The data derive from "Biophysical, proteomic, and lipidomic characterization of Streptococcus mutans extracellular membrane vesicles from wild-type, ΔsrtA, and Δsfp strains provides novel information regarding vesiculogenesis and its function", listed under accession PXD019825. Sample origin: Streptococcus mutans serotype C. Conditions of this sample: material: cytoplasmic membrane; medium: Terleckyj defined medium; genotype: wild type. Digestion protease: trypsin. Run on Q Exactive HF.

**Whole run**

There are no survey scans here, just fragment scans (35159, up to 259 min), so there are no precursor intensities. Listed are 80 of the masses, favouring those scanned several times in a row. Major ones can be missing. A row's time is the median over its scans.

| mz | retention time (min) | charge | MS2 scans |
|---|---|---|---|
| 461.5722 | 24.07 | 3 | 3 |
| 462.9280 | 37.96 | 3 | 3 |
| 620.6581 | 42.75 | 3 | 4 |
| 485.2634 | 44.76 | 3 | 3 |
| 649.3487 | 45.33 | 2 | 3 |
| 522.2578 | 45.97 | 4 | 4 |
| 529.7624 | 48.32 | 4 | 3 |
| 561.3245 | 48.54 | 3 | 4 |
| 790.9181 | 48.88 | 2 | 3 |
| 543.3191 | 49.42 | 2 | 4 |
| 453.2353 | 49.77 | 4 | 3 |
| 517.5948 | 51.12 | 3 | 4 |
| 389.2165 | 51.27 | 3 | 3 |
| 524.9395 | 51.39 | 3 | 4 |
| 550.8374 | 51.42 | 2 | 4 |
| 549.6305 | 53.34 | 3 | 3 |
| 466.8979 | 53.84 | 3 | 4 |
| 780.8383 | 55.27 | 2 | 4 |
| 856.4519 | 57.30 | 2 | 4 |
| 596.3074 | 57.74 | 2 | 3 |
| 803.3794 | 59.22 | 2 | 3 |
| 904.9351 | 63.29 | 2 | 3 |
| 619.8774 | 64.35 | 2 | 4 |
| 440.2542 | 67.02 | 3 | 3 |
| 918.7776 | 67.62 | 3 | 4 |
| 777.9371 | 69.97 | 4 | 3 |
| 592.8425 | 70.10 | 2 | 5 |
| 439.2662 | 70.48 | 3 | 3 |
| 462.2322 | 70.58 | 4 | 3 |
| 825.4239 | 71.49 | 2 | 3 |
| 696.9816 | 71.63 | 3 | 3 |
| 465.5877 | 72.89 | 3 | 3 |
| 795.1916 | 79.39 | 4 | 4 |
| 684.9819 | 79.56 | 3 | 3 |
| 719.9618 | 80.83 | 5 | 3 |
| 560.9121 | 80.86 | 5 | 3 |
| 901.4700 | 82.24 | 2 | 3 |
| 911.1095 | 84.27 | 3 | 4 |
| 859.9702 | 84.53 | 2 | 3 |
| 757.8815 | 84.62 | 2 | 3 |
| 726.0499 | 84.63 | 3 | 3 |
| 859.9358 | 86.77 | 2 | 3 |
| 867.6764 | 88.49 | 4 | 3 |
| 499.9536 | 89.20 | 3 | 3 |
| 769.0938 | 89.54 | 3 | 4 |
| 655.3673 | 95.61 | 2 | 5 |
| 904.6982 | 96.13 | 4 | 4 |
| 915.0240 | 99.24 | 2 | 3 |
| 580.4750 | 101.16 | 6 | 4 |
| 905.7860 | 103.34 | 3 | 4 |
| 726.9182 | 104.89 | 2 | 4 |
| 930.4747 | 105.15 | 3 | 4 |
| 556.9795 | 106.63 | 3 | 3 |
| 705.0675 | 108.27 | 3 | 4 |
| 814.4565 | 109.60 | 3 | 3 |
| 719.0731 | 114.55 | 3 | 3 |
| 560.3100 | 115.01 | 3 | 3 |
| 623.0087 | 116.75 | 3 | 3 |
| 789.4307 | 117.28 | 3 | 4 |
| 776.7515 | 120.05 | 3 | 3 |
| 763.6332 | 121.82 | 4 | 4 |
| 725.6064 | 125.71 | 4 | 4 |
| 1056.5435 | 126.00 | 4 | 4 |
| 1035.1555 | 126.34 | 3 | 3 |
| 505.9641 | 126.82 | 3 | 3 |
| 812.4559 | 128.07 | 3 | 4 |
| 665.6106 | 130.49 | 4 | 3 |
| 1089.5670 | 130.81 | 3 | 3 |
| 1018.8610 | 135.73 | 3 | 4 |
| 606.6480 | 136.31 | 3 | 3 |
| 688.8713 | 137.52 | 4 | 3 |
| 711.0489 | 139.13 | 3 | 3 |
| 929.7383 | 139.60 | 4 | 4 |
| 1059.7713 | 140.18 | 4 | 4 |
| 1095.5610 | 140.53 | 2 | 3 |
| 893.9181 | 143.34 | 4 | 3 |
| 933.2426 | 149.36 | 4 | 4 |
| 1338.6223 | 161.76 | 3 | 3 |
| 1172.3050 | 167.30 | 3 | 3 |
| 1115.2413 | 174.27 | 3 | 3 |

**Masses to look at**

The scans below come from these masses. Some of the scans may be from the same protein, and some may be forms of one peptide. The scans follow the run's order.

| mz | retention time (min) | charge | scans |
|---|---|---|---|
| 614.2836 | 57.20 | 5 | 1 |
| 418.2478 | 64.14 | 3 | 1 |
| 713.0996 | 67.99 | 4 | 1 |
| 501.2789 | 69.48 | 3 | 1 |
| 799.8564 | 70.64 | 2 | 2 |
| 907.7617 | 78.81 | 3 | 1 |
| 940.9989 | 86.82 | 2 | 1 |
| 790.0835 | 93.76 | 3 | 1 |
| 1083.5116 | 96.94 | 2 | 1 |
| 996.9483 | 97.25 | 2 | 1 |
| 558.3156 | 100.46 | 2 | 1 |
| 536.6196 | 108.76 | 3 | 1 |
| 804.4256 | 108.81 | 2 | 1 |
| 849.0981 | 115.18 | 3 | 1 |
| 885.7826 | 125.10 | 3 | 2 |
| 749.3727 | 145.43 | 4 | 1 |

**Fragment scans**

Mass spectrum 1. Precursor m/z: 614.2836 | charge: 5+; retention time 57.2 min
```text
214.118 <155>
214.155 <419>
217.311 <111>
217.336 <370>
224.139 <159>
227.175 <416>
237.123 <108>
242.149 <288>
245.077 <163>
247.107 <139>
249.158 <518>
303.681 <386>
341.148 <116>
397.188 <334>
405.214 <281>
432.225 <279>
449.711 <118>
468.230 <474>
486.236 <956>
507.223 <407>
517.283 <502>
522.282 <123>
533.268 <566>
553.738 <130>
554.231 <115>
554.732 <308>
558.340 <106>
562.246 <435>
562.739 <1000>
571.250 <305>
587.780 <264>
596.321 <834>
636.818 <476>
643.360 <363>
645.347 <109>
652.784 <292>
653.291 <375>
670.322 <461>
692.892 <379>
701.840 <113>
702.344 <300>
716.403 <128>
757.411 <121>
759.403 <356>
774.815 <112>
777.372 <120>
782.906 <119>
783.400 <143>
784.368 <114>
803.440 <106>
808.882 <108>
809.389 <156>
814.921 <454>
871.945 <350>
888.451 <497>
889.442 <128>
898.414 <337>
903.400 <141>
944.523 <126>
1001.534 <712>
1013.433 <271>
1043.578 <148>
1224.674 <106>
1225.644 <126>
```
Ion assignments: a2 214.155, b2-H2O 224.139, b2 242.149, b3 405.214, y3 432.225, y7++ 449.711, y8++ 507.223, y4 533.268, y9-H2O++ 562.246, y9-NH3++ 562.739, y9++ 571.250, b10-NH3++ 636.818, y10++ 652.784, y5-NH3 653.291, y5 670.322, b11-H2O++ 701.840, b11-NH3++ 702.344, y12++ 774.815, y6 784.368, b13-H2O++ 808.882, b13-NH3++ 809.389, y7 898.414, y8 1013.433
Proposed peptides:
  QLYIDKYHEVMVDEYQDNNHTQER (fairly high, 90%)

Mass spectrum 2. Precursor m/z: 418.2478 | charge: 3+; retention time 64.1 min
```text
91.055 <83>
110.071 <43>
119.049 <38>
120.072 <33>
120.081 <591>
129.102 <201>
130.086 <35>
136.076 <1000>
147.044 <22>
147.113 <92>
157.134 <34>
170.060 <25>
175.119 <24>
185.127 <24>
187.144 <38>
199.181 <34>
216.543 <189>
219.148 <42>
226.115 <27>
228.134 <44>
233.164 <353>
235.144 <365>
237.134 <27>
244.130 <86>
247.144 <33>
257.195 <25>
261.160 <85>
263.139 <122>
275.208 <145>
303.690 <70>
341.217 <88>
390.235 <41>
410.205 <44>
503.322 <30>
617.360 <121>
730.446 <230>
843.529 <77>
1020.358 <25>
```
Ion assignments: immonium F 120.081, y1-H2O 129.102, y1-NH3 130.086, immonium Y 136.076, y1 147.113, int(VF-CO) 219.148, int(LN) 228.134, int(FI-CO) 233.164, a2 235.144, int(DK) 244.130, int(VF) 247.144, y2-H2O 257.195, int(FI) 261.160, b2 263.139, y2 275.208, int(ILN) 341.217, y3 390.235, b3 410.205, y4 503.322, y5 617.360, y6 730.446, y7 843.529
Proposed peptides:
  YVFILNIDKK (high, 99%)

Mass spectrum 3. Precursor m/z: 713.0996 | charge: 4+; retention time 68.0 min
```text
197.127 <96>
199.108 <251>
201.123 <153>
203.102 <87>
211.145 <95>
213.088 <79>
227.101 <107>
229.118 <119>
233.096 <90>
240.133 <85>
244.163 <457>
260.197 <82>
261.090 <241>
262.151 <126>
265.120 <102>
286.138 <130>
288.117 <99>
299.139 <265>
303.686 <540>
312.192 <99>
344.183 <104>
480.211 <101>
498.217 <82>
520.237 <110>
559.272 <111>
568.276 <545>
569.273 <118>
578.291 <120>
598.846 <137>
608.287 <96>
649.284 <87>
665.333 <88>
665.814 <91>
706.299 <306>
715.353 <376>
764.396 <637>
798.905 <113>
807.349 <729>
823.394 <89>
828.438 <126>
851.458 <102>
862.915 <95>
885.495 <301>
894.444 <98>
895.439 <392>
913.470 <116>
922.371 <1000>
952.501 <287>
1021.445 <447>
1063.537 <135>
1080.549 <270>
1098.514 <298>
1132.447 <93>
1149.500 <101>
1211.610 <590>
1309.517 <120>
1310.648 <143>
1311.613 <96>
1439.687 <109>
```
Ion assignments: y5+++ 201.123, y2 244.163, int(EGV) 286.138, int(TEG) 288.117, int(QTSY) 480.211, b4 568.276, b5 665.333, b6 764.396, y7 851.458, y15++ 862.915, b7 895.439, y16++ 913.470, y8 952.501, y9-NH3 1063.537, y9 1080.549, y10 1211.610, b11 1311.613
Proposed peptides:
  KFYEPVMETEGVEVMQTSYQTKPK (high, 99%)

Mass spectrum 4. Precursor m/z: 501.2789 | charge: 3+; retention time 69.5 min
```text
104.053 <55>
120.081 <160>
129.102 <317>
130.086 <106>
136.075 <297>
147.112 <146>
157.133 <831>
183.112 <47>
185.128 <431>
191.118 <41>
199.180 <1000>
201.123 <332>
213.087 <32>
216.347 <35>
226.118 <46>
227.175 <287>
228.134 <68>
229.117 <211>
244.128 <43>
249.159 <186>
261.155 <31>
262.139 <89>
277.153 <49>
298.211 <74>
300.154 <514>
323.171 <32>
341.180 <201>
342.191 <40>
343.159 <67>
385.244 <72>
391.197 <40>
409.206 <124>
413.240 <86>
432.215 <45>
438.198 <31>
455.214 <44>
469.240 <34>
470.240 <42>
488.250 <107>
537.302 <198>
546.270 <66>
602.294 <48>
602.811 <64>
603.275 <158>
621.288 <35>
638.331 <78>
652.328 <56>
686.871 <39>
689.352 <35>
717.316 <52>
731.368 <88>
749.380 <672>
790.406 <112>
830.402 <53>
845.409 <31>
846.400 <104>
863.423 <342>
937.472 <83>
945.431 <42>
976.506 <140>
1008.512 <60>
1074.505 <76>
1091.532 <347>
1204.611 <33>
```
Ion assignments: immonium F 120.081, y1-H2O 129.102, y1-NH3 130.086, y1 147.112, int(IA-CO) 157.133, int(IA) 185.128, a2 199.180, int(ID-CO) 201.123, int(PD) 213.087, b2 227.175, int(IN) 228.134, int(ID) 229.117, y2-H2O 244.128, y2 262.139, b3 298.211, int(AID) 300.154, int(PDK) 341.180, int(DIN) 343.159, y3-H2O 391.197, y3 409.206, int(IAID) 413.240, y7++ 432.215, int(PDKF) 488.250, y4 537.302, y9++ 546.270, y10++ 602.811, int(PDKFD) 603.275, y11++ 638.331, y5 652.328, y6-H2O 731.368, y6 749.380, y7-H2O 845.409, y7-NH3 846.400, y7 863.423, y8 976.506, y9-NH3 1074.505, y9 1091.532, y10 1204.611
Proposed peptides:
  IIAIDINPDKFDK (high, 99%)

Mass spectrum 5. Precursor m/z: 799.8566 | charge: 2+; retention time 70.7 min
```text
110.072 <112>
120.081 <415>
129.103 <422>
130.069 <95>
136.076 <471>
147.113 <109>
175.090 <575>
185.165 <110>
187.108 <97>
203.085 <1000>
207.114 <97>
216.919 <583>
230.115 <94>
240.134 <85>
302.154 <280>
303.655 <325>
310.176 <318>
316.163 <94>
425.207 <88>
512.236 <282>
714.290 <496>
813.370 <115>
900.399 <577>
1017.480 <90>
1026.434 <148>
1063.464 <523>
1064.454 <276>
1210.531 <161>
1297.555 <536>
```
Ion assignments: immonium F 120.081, y1-H2O 129.103, immonium Y 136.076, y1 147.113, a2 175.090, int(VS) 187.108, b2 203.085, b3 302.154, y2 310.176, y3 425.207, y4 512.236, y6 714.290, y7 813.370, y8 900.399, y9 1063.464, y10 1210.531, y11 1297.555
Proposed peptides:
  MAVSFYSVSDSDYK (high, 99%)

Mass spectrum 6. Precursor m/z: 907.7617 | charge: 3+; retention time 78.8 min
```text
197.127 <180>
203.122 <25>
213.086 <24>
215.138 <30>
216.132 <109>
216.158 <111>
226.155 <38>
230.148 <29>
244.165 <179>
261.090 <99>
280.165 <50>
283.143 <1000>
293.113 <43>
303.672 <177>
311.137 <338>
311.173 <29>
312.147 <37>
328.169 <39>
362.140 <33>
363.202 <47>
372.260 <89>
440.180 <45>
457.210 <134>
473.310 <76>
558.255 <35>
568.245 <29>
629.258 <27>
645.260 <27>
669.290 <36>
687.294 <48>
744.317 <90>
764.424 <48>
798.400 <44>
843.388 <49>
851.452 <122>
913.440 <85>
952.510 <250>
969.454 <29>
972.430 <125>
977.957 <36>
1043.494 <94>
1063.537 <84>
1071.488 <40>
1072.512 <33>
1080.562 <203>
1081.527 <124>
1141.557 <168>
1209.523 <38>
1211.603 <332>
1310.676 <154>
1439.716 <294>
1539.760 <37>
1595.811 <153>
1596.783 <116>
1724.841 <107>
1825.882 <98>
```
Relative to scan 3, this peptide measures about 128.11 Da lighter. Recurring here: that scan's y2, y7, y8, y9 and y10. Moved by the same mass: scan 3's b4 to 440.180 (b3 here).
Ion assignments: int(PV) 197.127, y2-H2O 226.155, int(TK) 230.148, y2 244.165, int(ME) 261.090, a2 283.143, int(YE) 293.113, b2 311.137, int(PVM) 328.169, int(MET) 362.140, y3 372.260, b3 440.180, int(EPVM) 457.210, y4 473.310, int(PVMET) 558.255, y6 764.424, y14++ 798.400, y7 851.452, y16++ 913.440, y8 952.510, y17-NH3++ 969.454, y17++ 977.957, y18++ 1043.494, y9-NH3 1063.537, y9 1080.562, y20++ 1141.557, y10 1211.603, y11 1310.676, y12 1439.716, y14 1595.811, y15 1724.841, y16 1825.882
Proposed peptides:
  FYEPVMETEGVEVMQTSYQTKPK (high, 99%)

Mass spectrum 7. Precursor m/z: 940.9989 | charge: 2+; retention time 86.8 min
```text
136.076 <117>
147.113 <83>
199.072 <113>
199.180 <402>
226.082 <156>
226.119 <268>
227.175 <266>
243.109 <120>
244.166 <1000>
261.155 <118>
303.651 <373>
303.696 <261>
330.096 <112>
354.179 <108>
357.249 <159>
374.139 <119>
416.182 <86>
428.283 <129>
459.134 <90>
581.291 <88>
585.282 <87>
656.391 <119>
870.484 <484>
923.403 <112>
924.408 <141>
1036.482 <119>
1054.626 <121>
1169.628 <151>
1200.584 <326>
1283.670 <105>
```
Ion assignments: y1 147.113, a2 199.180, b2 227.175, int(NQ) 243.109, y2 244.166, y3 357.249, y4 428.283, b5-NH3 581.291, y6 656.391, y8 870.484, y10 1054.626, y11 1169.628, y12 1283.670
Proposed peptides:
  ILENQNDLADVEVALPK (high, 99%)

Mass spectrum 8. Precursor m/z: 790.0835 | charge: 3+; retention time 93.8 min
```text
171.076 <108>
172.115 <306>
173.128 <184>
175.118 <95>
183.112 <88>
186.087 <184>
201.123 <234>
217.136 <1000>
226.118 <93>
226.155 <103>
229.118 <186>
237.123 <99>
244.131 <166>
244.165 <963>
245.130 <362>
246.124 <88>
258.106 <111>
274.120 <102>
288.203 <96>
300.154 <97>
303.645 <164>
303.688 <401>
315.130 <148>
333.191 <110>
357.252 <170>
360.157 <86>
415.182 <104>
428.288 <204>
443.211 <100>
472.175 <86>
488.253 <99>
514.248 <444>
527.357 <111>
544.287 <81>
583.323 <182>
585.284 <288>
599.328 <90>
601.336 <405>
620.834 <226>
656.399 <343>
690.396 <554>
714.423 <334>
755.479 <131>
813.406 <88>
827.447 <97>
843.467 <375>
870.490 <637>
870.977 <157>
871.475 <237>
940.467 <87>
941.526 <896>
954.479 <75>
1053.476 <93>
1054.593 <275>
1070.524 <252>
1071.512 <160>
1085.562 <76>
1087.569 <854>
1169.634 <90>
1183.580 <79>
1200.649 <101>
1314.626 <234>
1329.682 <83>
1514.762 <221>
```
Against scan 7, the neutral mass is about 487.25 Da heavier. Recurring here: that scan's y2, y3, y4, y6, y8 and y11. Moved by the same mass: scan 7's b2 to 714.423 (b6 here).
Ion assignments: int(ID-CO) 201.123, a2 217.136, y2-H2O 226.155, int(ID) 229.118, int(DK) 244.131, y2 244.165, b2 245.130, int(DLA) 300.154, y3 357.252, b3 360.157, int(DLAD) 415.182, y4 428.288, int(DVEV) 443.211, int(NQND) 472.175, b4 488.253, y5 527.357, b5-H2O 583.323, b5 601.336, y6 656.399, b6 714.423, y7 755.479, b7 843.467, y8 870.490, b8-NH3 940.467, y9 941.526, b9 1085.562, y11 1169.634, b11 1314.626
Proposed peptides:
  MIDKILENQNDLADVEVALPK (high, 99%)

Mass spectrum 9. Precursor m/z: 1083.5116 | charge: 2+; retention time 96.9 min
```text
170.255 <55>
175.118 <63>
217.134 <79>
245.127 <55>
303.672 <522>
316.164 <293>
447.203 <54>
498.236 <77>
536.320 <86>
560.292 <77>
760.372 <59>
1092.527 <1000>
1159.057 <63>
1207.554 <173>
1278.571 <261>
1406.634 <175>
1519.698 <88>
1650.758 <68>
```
Ion assignments: y1 175.118, int(PF-CO) 217.134, int(PF) 245.127, int(APF) 316.164, int(PFAM) 447.203, b5-H2O 498.236, y4 536.320, int(PFAML) 560.292, b7 760.372, y10 1092.527, y11 1207.554, y12 1278.571, y13 1406.634, y15 1650.758
Proposed peptides:
  EAPFAMLQADPASGEDYVVR (fairly high, 90%)

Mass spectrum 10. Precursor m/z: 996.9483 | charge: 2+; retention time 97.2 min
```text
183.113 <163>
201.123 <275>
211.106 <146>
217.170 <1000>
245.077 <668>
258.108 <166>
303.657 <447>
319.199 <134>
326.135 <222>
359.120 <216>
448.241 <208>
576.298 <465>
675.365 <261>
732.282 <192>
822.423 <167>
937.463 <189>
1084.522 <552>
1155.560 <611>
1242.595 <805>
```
Ion assignments: a2 201.123, b2-H2O 211.106, int(DE) 245.077, int(QE) 258.108, y3 319.199, b3-H2O 326.135, int(DEN) 359.120, y4 448.241, y5 576.298, y6 675.365, b6-H2O 732.282, y7 822.423, y8 937.463, y9 1084.522, y10 1155.560, y11 1242.595
Proposed peptides:
  EVDENYSAFDFVQEATK via the M+1 peak (high, 99%)

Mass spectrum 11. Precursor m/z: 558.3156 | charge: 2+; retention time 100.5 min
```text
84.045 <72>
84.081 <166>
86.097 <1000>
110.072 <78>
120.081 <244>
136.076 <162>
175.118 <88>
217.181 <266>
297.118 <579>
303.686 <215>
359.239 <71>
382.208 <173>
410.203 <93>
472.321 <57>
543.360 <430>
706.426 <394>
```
Ion assignments: a1 84.045, immonium L/I 86.097, immonium Y 136.076, y1 175.118, b3 297.118, y3 359.239, a4 382.208, b4 410.203, y4 472.321, y5 543.360, y6 706.426
Proposed peptides:
  [Gln->pyro-Glu]-QANLYALALR (high, 99%)

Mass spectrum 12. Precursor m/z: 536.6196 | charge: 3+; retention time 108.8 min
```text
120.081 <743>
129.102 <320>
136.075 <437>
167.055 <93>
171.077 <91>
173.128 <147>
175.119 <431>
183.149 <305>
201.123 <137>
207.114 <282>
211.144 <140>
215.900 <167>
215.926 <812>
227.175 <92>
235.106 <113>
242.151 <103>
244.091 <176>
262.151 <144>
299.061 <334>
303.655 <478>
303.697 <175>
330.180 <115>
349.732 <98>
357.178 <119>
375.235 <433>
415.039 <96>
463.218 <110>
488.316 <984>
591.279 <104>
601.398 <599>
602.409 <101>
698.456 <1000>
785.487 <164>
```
Ion assignments: immonium F 120.081, int(SI-CO) 173.128, y1 175.119, int(PL-CO) 183.149, int(SI) 201.123, a2 207.114, int(PL) 211.144, int(LI) 227.175, b2 235.106, int(IQ) 242.151, int(QD) 244.091, y2 262.151, b3-H2O 330.180, y6++ 349.732, int(IQD) 357.178, y3 375.235, y4 488.316, b5 591.279, y5 601.398, y6 698.456, y7 785.487
Proposed peptides:
  FSIQDMTSPLILSR (high, 99%)

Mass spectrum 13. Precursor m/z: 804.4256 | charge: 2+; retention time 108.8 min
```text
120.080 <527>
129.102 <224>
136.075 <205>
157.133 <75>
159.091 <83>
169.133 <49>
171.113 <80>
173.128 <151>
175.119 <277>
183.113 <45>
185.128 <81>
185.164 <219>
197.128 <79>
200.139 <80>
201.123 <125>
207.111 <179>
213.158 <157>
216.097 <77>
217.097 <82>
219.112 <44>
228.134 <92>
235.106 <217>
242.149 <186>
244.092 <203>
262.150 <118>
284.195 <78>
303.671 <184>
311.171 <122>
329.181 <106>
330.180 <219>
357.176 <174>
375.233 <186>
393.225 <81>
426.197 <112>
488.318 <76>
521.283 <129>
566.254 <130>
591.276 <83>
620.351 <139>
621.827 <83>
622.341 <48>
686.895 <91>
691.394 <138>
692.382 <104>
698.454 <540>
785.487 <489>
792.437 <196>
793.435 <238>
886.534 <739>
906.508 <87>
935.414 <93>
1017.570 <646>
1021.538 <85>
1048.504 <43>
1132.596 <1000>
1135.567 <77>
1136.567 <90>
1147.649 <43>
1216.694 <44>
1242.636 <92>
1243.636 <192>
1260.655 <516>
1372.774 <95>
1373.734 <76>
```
The same neutral mass as scan 12, in a different charge state and at about the same time. The peaks in common include scan 12's b2, b5, y1, y2, y3, y4, y6 and y7.
Ion assignments: immonium F 120.080, int(SI-CO) 173.128, y1 175.119, int(SI-H2O) 183.113, int(SI) 201.123, a2 207.111, int(QD-CO) 216.097, b2-H2O 217.097, b2 235.106, int(IQ) 242.149, int(QD) 244.092, y2 262.150, int(SIQ-H2O) 311.171, int(SIQ) 329.181, b3-H2O 330.180, int(IQD) 357.176, y3 375.233, y4 488.318, b5 591.276, y11-H2O++ 621.827, y6 698.454, y7 785.487, y8 886.534, y9 1017.570, y10 1132.596, y11-H2O 1242.636, y11-NH3 1243.636, y11 1260.655, y12 1373.734
Proposed peptides:
  FSIQDMTSPLILSR (high, 99%)
Further peaks fit a co-eluting peptide: DHAIEPSANLVPVNDPTLLWINSGVATLKK, 4+, precursor 803.94. Ions: b5 566.254, b9 935.414, b10 1048.504, y11 1216.694

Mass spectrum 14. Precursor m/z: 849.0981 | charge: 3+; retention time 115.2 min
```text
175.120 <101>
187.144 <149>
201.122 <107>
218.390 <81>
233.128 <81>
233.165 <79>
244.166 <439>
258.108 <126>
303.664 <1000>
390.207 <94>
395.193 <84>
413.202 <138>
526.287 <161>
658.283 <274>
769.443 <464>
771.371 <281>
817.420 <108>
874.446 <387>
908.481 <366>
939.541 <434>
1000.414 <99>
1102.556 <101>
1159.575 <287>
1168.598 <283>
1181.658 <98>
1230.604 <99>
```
Ion assignments: b14-NH3++ 771.371, y7 817.420, y8 874.446, b8 908.481, y10 1102.556, y11 1159.575, b10 1168.598, y12 1230.604
Proposed peptides:
  GIGYKELFPYFAGDIGLEEAVEK (fairly high, 90%)

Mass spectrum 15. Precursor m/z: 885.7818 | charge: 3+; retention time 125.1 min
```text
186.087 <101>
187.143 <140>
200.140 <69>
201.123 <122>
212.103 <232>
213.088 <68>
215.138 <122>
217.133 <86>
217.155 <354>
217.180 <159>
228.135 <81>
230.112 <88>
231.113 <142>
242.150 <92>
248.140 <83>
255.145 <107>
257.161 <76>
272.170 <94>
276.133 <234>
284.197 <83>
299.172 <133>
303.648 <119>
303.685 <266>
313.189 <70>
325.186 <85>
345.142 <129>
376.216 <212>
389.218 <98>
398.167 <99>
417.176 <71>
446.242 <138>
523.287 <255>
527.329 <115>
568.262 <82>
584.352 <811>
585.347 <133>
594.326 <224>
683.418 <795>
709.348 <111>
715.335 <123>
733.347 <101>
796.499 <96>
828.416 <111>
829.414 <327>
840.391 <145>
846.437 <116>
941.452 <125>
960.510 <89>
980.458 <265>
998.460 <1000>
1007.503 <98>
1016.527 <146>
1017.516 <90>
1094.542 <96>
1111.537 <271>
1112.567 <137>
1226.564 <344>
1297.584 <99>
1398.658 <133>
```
Ion assignments: int(LS) 201.123, int(QT-H2O) 212.103, int(QT) 230.112, int(QL) 242.150, a2 248.140, y2-H2O 257.161, b2 276.133, int(LLG) 284.197, int(GLQ) 299.172, int(SEQ) 345.142, y3 376.216, b3 389.218, y4 523.287, y5 594.326, y6 709.348, b6-H2O 715.335, b6 733.347, b7-H2O 828.416, b7-NH3 829.414, y7 840.391, b7 846.437, y8 941.452, y9-H2O 980.458, y9 998.460, b9 1016.527, y19-NH3++ 1017.516, y10 1111.537, y11 1226.564, y12 1297.584, y13 1398.658
Proposed peptides:
  QFLSEQLLGLQTADIGTMDAFTQK (high, 99%)

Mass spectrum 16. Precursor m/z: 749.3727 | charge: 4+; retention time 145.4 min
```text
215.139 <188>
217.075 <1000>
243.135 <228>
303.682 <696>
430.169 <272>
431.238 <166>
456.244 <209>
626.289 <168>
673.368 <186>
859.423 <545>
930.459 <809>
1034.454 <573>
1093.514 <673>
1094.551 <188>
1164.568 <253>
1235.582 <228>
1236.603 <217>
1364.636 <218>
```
Ion assignments: int(LT) 215.139, b3 430.169, y3 431.238, b5-H2O 626.289, y5 673.368, y7 859.423, y8 930.459, b8 1034.454, y9 1093.514, y10 1164.568, y11 1235.582, y12 1364.636
Proposed peptides:
  EHYLTFQDWLLAIEAAYAADELHFK (fairly high, 90%)

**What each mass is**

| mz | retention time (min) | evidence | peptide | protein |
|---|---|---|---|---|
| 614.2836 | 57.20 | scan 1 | QLYIDKYHEVMVDEYQDNNHTQER | addA |
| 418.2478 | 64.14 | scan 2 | YVFILNIDKK | addA |
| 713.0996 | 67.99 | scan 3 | KFYEPVMETEGVEVMQTSYQTKPK | addA |
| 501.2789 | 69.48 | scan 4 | IIAIDINPDKFDK | S-(hydroxymethyl)glutathione dehydrogenase (A0AAX1K2B0) |
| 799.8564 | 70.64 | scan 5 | MAVSFYSVSDSDYK | miaA |
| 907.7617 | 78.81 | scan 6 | FYEPVMETEGVEVMQTSYQTKPK | addA |
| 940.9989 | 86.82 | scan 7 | ILENQNDLADVEVALPK | addA |
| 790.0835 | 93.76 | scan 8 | MIDKILENQNDLADVEVALPK | addA |
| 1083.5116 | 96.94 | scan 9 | EAPFAMLQADPASGEDYVVR | addA |
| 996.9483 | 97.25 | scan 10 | EVDENYSAFDFVQEATK via the M+1 peak | miaA |
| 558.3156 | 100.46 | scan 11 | [Gln->pyro-Glu]-QANLYALALR | addA |
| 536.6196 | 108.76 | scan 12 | FSIQDMTSPLILSR | addA |
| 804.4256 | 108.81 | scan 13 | FSIQDMTSPLILSR | addA |
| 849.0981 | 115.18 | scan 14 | GIGYKELFPYFAGDIGLEEAVEK | miaA |
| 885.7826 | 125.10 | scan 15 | QFLSEQLLGLQTADIGTMDAFTQK | addA |
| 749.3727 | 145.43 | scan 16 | EHYLTFQDWLLAIEAAYAADELHFK | addA |

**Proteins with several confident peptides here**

- Scans 1, 2, 3, 6, 7, 8, 9, 11, 12, 13, 15 and 16: 11 peptides of ATP-dependent helicase/nuclease subunit A (addA, Q8DT76). These scans cover residues 109-132, 401-424, 740-749, 767-787, 805-828, 921-945, 1016-1039 and 1123-1142 of its 1212 residues.
- Scans 5, 10 and 14: 3 peptides of tRNA dimethylallyltransferase (miaA, Q8DT87). These scans cover residues 67-83, 226-248 and 268-281 of its 294 residues.